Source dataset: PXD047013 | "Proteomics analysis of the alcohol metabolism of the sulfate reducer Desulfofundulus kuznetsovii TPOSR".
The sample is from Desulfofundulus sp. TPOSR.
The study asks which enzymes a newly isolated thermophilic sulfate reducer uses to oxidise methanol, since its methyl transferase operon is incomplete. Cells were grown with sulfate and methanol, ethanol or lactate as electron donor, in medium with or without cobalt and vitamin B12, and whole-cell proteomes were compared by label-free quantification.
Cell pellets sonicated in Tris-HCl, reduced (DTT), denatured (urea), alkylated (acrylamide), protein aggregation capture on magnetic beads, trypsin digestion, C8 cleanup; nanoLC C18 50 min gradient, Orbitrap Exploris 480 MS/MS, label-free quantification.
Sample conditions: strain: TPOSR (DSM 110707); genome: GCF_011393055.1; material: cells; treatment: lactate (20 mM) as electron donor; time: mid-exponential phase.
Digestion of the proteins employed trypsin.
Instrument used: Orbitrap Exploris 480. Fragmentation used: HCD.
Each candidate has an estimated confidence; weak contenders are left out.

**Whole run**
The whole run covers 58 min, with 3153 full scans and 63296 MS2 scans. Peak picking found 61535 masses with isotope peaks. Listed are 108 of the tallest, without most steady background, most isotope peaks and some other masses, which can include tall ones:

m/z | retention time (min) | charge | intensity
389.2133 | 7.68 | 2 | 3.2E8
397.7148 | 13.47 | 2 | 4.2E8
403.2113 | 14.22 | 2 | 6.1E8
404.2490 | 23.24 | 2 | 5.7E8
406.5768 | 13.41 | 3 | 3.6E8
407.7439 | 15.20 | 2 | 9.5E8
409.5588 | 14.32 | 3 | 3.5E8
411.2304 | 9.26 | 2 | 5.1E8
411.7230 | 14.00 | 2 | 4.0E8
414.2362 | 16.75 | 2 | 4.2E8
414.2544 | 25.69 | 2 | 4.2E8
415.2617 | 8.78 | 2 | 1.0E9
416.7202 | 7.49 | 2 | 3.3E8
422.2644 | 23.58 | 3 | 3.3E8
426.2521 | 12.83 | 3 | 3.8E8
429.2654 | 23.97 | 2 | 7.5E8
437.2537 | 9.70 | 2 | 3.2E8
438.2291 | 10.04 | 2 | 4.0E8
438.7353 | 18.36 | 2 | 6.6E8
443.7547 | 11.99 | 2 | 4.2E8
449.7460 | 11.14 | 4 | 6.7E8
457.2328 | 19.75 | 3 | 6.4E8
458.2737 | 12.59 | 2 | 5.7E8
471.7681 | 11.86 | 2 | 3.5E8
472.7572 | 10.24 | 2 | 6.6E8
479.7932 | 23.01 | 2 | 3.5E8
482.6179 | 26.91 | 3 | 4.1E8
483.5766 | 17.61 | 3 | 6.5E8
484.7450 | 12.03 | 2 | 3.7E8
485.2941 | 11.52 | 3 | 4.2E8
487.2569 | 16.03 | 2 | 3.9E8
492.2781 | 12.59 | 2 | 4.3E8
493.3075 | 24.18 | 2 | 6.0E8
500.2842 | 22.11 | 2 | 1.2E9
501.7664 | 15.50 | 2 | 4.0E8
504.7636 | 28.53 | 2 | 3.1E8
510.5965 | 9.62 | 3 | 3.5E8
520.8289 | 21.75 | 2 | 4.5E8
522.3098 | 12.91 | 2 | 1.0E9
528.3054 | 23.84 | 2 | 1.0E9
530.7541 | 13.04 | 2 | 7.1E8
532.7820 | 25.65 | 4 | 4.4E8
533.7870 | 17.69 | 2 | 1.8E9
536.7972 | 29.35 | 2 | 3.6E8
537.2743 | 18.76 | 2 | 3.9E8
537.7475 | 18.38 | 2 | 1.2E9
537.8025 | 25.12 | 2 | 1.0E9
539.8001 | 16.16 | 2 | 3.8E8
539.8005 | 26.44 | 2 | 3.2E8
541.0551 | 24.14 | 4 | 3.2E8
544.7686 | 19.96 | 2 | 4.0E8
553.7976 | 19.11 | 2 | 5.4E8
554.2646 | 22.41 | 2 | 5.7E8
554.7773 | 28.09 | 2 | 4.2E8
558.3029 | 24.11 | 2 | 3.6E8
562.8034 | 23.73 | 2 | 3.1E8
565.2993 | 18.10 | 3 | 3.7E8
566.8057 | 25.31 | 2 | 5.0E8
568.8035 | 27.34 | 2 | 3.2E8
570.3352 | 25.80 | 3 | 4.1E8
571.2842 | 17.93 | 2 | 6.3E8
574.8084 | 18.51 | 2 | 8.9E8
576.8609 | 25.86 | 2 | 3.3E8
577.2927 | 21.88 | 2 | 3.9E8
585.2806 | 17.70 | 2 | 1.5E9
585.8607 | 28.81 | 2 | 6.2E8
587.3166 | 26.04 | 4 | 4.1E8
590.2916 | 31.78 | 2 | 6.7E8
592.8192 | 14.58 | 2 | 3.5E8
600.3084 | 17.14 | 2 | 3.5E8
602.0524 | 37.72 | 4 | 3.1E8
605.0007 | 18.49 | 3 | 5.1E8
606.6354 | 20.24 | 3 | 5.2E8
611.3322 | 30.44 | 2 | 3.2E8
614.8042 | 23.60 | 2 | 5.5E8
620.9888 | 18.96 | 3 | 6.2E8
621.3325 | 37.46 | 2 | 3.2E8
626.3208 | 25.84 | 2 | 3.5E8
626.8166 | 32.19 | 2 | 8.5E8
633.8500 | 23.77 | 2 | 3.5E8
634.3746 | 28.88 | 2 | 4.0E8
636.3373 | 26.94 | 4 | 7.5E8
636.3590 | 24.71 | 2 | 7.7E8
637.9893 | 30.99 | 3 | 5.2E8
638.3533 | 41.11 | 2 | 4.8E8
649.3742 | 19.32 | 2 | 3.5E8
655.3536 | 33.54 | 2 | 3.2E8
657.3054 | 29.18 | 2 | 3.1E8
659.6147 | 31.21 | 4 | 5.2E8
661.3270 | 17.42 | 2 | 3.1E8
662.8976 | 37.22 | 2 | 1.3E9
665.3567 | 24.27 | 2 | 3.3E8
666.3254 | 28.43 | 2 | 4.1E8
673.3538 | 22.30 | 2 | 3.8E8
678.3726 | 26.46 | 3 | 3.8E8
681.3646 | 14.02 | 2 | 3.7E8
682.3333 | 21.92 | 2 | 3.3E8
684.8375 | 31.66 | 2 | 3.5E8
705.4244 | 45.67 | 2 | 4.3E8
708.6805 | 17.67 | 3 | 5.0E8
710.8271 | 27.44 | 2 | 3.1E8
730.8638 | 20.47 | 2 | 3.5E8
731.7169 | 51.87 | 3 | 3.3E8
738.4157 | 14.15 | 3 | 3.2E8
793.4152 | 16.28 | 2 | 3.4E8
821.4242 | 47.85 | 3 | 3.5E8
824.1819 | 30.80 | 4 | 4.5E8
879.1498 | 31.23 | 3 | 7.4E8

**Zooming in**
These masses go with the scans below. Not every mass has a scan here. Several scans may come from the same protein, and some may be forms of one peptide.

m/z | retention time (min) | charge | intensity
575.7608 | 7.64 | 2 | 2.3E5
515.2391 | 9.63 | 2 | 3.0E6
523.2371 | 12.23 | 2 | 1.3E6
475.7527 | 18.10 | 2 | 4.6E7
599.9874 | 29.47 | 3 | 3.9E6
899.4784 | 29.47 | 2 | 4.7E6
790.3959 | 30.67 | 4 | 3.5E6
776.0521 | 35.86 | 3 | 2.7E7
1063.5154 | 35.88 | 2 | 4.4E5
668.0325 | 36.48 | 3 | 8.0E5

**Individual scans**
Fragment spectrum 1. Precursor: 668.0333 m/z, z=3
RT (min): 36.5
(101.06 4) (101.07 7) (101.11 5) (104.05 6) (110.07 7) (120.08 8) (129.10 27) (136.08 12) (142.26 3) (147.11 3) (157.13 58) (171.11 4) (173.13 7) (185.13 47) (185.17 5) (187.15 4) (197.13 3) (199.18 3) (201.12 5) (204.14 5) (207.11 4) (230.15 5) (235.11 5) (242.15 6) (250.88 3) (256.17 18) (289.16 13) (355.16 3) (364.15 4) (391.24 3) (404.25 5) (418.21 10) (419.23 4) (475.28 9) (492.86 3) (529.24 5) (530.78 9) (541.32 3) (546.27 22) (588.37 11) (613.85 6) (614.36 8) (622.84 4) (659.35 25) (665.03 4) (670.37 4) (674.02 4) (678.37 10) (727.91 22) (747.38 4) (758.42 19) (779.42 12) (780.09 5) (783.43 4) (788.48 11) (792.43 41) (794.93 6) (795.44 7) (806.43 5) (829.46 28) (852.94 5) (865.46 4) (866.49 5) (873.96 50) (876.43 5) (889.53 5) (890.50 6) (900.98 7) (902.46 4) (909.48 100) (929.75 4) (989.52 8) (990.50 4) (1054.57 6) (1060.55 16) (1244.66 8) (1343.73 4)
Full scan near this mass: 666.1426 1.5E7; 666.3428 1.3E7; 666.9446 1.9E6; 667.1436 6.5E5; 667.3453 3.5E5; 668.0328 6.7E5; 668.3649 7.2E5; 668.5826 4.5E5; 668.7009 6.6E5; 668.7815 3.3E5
Peak identities: {"101.07": "imm. Q", "136.08": "imm. Y", "157.13": "a2", "171.11": "internal-AV", "185.13": "b2", "242.15": "internal-QI", "256.17": "b3", "289.16": "y3", "364.15": "internal-AYE", "418.21": "y4", "419.23": "b4", "529.24": "y5-NH3", "530.78": "b9 2+", "546.27": "y5", "613.85": "y11 2+", "614.36": "y11 2+ M+1", "622.84": "b11 2+", "659.35": "y6", "678.37": "y12 2+", "727.91": "y13 2+", "758.42": "y7", "783.43": "y14-H2O 2+", "792.43": "y14 2+", "829.46": "y8", "865.46": "y15-NH3 2+", "873.96": "y15 2+", "900.98": "y16-NH3 2+", "909.48": "y16 2+", "1060.55": "b9", "1244.66": "b11", "1343.73": "b12"}
Putative peptide: ALAYEVERQIAVLQEGGR
Assignment confidence: 0.99

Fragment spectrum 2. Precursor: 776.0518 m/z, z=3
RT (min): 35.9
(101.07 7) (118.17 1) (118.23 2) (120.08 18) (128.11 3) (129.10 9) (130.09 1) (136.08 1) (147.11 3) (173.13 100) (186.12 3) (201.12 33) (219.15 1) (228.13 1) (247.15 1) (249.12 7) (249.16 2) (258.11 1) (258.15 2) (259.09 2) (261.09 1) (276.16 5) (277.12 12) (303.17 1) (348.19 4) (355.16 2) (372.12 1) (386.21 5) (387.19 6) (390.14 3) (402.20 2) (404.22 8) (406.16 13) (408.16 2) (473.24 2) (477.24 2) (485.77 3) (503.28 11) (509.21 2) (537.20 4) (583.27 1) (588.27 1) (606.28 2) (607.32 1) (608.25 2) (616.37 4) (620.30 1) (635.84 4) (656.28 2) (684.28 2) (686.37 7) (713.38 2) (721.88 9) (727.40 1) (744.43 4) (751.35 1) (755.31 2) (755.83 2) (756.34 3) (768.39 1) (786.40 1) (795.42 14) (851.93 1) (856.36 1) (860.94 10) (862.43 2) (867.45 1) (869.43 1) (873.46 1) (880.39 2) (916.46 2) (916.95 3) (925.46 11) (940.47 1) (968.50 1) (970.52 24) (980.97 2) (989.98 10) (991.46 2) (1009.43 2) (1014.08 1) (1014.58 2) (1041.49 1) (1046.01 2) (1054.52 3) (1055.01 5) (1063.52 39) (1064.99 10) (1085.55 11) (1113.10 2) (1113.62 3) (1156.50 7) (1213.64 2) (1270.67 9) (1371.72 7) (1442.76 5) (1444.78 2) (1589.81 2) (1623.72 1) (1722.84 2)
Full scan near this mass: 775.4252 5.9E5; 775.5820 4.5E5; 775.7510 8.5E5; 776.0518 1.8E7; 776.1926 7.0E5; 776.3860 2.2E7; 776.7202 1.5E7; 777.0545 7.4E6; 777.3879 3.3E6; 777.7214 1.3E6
Peak identities: {"101.07": "imm. Q", "120.08": "imm. F", "129.10": "y1-H2O", "130.09": "y1-NH3", "147.11": "y1", "173.13": "a2", "186.12": "internal-GK", "201.12": "b2", "219.15": "internal-VF-CO", "228.13": "internal-VQ", "247.15": "internal-VF", "249.12": "internal-FE-CO", "258.11": "internal-EQ", "258.15": "y2-H2O", "259.09": "internal-EE", "261.09": "internal-EM", "276.16": "y2", "277.12": "internal-FE", "348.19": "b3", "355.16": "internal-PEQ", "386.21": "y3-H2O", "387.19": "y3-NH3", "402.20": "internal-TGKD", "404.22": "y3", "406.16": "internal-FEE", "408.16": "internal-EMF", "477.24": "b4", "485.77": "y8 2+", "503.28": "y4", "537.20": "internal-FEEM", "588.27": "b5-H2O", "606.28": "b5", "616.37": "y5", "635.84": "y11 2+", "686.37": "y12 2+", "721.88": "y13 2+", "727.40": "y6-NH3", "744.43": "y6", "786.40": "y14-H2O 2+", "795.42": "y14 2+", "851.93": "y15-H2O 2+", "860.94": "y15 2+", "873.46": "y7", "916.46": "y16-H2O 2+", "916.95": "y16-NH3 2+", "925.46": "y16 2+", "970.52": "y8", "980.97": "y17-H2O 2+", "989.98": "y17 2+", "1054.52": "y18-H2O 2+", "1055.01": "y18-NH3 2+", "1063.52": "y18 2+", "1085.55": "y9", "1213.64": "y10", "1270.67": "y11", "1371.72": "y12", "1442.76": "y13", "1589.81": "y14"}
Putative peptide: TVFEEMFATGKDPEQIVQEK
Assignment confidence: 0.99

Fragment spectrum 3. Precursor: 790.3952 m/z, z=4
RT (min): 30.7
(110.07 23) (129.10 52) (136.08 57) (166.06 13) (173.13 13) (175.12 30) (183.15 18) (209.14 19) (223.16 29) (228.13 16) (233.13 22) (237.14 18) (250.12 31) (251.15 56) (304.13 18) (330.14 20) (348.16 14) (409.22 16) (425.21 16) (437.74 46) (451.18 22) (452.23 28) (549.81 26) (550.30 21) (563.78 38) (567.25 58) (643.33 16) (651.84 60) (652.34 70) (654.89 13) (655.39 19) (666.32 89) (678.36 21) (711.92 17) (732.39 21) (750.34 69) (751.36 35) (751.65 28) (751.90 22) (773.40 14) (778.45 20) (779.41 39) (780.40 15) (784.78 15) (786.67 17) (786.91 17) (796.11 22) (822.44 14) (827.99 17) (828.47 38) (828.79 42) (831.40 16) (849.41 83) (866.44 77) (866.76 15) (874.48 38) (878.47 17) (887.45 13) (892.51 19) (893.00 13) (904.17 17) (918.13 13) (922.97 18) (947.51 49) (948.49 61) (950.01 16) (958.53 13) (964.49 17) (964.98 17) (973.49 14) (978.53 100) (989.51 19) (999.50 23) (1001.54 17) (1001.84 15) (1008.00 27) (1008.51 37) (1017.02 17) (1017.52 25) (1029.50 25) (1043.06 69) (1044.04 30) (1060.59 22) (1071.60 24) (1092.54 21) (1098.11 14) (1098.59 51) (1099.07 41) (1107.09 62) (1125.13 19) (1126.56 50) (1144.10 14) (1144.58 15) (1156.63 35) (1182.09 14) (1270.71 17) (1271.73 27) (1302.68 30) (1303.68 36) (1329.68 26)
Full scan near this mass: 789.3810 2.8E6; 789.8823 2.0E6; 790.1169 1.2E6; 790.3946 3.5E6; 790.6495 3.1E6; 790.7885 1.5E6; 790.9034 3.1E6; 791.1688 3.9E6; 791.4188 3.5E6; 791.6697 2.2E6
Peak identities: {"110.07": "imm. H", "136.08": "imm. Y", "175.12": "y1", "223.16": "a2", "251.15": "b2", "330.14": "internal-SPY-H2O", "348.16": "internal-SPY", "425.21": "y7-NH3 2+", "452.23": "y3", "563.78": "y9 2+", "567.25": "y4", "666.32": "y5", "779.41": "y6", "849.41": "y7-NH3", "866.44": "y7", "887.45": "b16 2+", "922.97": "b17 2+", "964.49": "b18-H2O 2+", "964.98": "b18-NH3 2+", "973.49": "b18 2+", "1008.00": "b19-H2O 2+", "1008.51": "b19-NH3 2+", "1017.02": "b19 2+", "1017.52": "b19 2+ M+1", "1029.50": "y8", "1126.56": "y9"}
Putative peptide: IHMEEDAGKLIHQGTIATSPYSLVDYNR
Assignment confidence: 0.90

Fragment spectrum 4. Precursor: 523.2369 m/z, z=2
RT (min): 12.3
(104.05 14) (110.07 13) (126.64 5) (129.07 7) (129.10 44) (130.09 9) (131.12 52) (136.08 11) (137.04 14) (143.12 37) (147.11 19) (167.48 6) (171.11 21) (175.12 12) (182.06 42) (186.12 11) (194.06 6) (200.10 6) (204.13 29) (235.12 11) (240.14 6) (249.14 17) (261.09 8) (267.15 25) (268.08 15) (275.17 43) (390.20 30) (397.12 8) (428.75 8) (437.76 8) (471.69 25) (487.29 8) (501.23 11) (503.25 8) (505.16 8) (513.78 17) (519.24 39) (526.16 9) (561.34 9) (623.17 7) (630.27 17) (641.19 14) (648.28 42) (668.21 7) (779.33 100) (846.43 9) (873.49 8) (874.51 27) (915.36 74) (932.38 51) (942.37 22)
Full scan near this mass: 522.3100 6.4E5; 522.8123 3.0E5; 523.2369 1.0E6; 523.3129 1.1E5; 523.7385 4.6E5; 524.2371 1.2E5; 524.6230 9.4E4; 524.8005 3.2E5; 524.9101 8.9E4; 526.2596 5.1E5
Peak identities: {"104.05": "imm. M", "110.07": "imm. H", "129.07": "internal-AG", "129.10": "y1-H2O", "130.09": "y1-NH3", "147.11": "y1", "186.12": "y2-H2O", "204.13": "y2", "249.14": "b2-H2O", "261.09": "internal-ME", "267.15": "b2", "275.17": "y3", "390.20": "y4", "501.23": "y5-H2O", "505.16": "internal-MEED", "519.24": "y5", "630.27": "y6-H2O", "648.28": "y6", "779.33": "y7", "915.36": "y8-NH3", "932.38": "y8"}
Putative peptide: IH(+15.99)MEEDAGK
Assignment confidence: 0.98

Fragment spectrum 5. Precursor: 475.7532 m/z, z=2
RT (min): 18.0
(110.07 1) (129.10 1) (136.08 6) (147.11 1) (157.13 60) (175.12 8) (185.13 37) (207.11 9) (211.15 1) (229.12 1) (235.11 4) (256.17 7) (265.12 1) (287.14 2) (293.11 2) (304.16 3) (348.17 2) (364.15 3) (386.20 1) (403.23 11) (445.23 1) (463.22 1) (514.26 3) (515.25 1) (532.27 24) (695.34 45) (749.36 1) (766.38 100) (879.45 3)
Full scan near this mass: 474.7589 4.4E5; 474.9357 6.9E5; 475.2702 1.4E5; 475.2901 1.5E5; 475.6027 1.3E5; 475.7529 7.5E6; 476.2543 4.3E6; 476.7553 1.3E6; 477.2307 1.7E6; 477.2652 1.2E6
Compared with scan 1, the neutral mass is about 1051.59 Da lighter. The peaks in common include scan 1's b2 and b3. Moved by the same mass, divided by the ion's charge: that scan's y15 2+ to 348.17 (y5 2+ here).
Peak identities: {"136.08": "imm. Y", "157.13": "a2", "175.12": "y1", "185.13": "b2", "207.11": "internal-AY-CO", "229.12": "internal-EV", "235.11": "internal-AY", "256.17": "b3", "265.12": "internal-YE-CO", "287.14": "y2-NH3", "293.11": "internal-YE", "304.16": "y2", "348.17": "y5 2+", "364.15": "internal-AYE", "386.20": "y3-NH3", "403.23": "y3", "463.22": "internal-AYEV", "514.26": "y4-H2O", "532.27": "y4", "695.34": "y5", "749.36": "y6-NH3", "766.38": "y6", "879.45": "y7"}
Putative peptide: ALAYEVER
Assignment confidence: 0.99

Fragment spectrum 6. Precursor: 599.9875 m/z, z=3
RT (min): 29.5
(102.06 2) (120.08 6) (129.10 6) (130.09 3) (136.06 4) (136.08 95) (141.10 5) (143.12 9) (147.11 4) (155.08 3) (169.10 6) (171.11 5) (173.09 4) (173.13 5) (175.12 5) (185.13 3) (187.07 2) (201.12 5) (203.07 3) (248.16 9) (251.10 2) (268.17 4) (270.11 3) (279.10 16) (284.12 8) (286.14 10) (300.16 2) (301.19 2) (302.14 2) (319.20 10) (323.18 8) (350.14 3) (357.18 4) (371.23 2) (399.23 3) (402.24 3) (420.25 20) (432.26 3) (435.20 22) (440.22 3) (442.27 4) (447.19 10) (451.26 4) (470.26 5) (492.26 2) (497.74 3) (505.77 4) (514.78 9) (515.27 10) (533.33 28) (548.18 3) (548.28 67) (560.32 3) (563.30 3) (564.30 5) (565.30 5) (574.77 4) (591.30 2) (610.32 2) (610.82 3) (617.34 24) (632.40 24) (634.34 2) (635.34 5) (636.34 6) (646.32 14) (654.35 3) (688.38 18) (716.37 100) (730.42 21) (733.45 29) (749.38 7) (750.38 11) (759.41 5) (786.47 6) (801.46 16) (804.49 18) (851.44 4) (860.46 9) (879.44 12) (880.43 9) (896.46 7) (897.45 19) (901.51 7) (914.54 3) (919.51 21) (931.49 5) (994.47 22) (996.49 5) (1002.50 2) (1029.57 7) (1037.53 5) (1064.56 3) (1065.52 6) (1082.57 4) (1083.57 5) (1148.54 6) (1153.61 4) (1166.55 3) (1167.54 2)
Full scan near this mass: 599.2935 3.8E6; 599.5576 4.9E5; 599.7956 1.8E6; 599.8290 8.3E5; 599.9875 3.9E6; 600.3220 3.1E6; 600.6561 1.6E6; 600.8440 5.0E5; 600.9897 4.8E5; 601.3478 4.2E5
Peak identities: {"129.10": "y1-H2O", "130.09": "y1-NH3", "136.08": "imm. Y", "141.10": "internal-PA-CO", "147.11": "y1", "155.08": "internal-AT-H2O", "169.10": "internal-PA", "173.09": "internal-AT", "173.13": "internal-TV-CO", "187.07": "internal-DA", "201.12": "internal-TV", "248.16": "y2", "251.10": "internal-YD-CO", "279.10": "internal-YD", "301.19": "y3-H2O", "319.20": "y3", "323.18": "b5 2+", "350.14": "internal-AYD", "402.24": "y4-H2O", "420.25": "y4", "435.20": "b3", "440.22": "b7 2+", "447.19": "internal-PAYD", "451.26": "y9-H2O 2+", "497.74": "b8 2+", "533.33": "y5", "548.28": "b4", "574.77": "b10-H2O 2+", "632.40": "y6", "688.38": "a6", "716.37": "b6", "733.45": "y7", "786.47": "y8-H2O", "804.49": "y8", "851.44": "a7", "879.44": "b7", "901.51": "y9-H2O", "919.51": "y9", "994.47": "b8", "1064.56": "y10-H2O", "1082.57": "y10", "1083.57": "y10 M+1", "1148.54": "b10-H2O", "1153.61": "y11", "1166.55": "b10"}
Putative peptide: RYDLPAYDATVLTATK
Assignment confidence: 0.99
Probable second peptide in the scan: DSVFNAASVMR, charge 2, m/z 598.79; its peaks: y1 175.12, b2 203.07, b3 302.14, y4 492.26, y5 563.30, y6 634.34

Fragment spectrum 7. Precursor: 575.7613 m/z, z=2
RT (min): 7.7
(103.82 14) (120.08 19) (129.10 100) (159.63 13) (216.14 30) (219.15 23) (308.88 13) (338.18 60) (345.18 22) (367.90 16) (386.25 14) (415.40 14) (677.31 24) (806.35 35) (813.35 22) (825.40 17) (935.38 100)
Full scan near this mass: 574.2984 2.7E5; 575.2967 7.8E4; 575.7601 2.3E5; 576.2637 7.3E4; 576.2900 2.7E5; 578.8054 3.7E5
Peak identities: {"216.14": "b2", "338.18": "y2", "345.18": "b3", "677.31": "y5", "806.35": "y6", "813.35": "b7", "935.38": "y7"}
Putative peptide: SKEEAH(+15.99)DYR
Assignment confidence: 0.70
Runners-up: something else (confidence 0.30)

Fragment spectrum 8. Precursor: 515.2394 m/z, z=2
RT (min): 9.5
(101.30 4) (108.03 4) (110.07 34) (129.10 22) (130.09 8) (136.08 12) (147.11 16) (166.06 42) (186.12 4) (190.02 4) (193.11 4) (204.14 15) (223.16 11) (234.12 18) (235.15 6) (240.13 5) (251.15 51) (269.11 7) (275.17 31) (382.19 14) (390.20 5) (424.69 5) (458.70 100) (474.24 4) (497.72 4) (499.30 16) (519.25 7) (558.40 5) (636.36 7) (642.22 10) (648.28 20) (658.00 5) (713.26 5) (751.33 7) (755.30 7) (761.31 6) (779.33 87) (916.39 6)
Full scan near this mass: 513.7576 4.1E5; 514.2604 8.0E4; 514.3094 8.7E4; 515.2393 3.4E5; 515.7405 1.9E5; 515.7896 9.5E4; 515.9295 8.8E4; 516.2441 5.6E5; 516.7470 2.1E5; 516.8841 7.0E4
Relative to scan 4, the neutral mass is about 15.99 Da lighter. Shared peaks include that scan's y1, y2, y3, y4, y5, y6 and y7. Moved by the same mass: scan 4's b2 to 251.15, y8 to 916.39.
Peak identities: {"110.07": "imm. H", "129.10": "y1-H2O", "130.09": "y1-NH3", "147.11": "y1", "186.12": "y2-H2O", "204.14": "y2", "223.16": "a2", "251.15": "b2", "269.11": "internal-HM", "275.17": "y3", "382.19": "b3", "390.20": "y4", "458.70": "y8 2+", "519.25": "y5", "648.28": "y6", "755.30": "b6", "761.31": "y7-H2O", "779.33": "y7", "916.39": "y8"}
Putative peptide: IHMEEDAGK
Assignment confidence: 0.99

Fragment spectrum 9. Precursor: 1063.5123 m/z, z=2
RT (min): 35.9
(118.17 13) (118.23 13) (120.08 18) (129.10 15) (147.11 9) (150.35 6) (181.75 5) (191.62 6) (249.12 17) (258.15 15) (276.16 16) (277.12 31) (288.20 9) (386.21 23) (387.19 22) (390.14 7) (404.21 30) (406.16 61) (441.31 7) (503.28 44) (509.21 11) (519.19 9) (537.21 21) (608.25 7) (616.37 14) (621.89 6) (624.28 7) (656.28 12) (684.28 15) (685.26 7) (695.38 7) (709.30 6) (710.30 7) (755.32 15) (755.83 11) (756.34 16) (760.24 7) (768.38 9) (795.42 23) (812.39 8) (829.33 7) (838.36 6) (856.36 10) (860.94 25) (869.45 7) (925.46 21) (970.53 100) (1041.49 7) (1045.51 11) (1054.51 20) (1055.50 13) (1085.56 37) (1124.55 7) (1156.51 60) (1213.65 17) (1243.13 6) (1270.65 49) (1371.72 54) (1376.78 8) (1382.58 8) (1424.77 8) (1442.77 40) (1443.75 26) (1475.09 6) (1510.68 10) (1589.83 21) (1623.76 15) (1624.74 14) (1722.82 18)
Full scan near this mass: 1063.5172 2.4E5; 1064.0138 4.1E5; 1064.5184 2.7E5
Compared with scan 2, the neutral mass is about 200.12 Da lighter. The two peak together, so the shorter may have broken off the longer in the ion source. Recurring here: that scan's y10, y11, y12, y13, y14, y14 2+, y15 2+ and y16 2+. Moved by the same mass: that scan's b4 to 277.12 (b2 here), b5 to 406.16 (b3 here).
Peak identities: {"120.08": "imm. F", "129.10": "y1-H2O", "147.11": "y1", "249.12": "a2", "258.15": "y2-H2O", "276.16": "y2", "277.12": "b2", "386.21": "y3-H2O", "387.19": "y3-NH3", "390.14": "internal-EEM", "404.21": "y3", "406.16": "b3", "503.28": "y4", "509.21": "a4", "519.19": "b4-H2O", "537.21": "b4", "616.37": "y5", "656.28": "a5", "684.28": "b5", "695.38": "internal-PEQIVQ", "755.32": "b6", "755.83": "b13 2+", "756.34": "b13 2+ M+1", "795.42": "y14 2+", "812.39": "b14 2+", "838.36": "b7-H2O", "856.36": "b7", "860.94": "y15 2+", "925.46": "y16 2+", "970.53": "y8", "1041.49": "b9", "1054.51": "precursor-H2O 2+", "1085.56": "y9", "1156.51": "b10", "1213.65": "y10", "1270.65": "y11", "1371.72": "y12", "1382.58": "b12", "1424.77": "y13-H2O", "1442.77": "y13", "1510.68": "b13", "1589.83": "y14", "1623.76": "b14", "1722.82": "b15"}
Putative peptide: FEEMFATGKDPEQIVQEK
Assignment confidence: 0.99

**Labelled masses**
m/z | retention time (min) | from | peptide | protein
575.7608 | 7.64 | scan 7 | SKEEAH(+15.99)DYR (uncertain) | gatB, if the peptide is right
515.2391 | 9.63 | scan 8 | IHMEEDAGK | gatB
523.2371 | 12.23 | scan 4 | IH(+15.99)MEEDAGK | gatB
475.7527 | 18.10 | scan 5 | ALAYEVER | gatB
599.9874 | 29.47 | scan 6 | RYDLPAYDATVLTATK | gatB
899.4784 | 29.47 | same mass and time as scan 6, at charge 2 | RYDLPAYDATVLTATK | gatB
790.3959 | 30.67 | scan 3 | IHMEEDAGKLIHQGTIATSPYSLVDYNR | gatB
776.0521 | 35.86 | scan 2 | TVFEEMFATGKDPEQIVQEK | gatB
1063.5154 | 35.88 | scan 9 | FEEMFATGKDPEQIVQEK | gatB
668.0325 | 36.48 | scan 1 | ALAYEVERQIAVLQEGGR | gatB

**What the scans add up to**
- Scans 1, 2, 3, 4, 5, 6, 8 and 9: 7 peptides of Aspartyl/glutamyl-tRNA(Asn/Gln) amidotransferase subunit B (gatB, A0A1M6ITQ7, Desulfofundulus thermosubterraneus). These scans cover residues 122-149, 229-246, 312-327 and 394-413 of its 481 residues. Scan 7 may belong here too.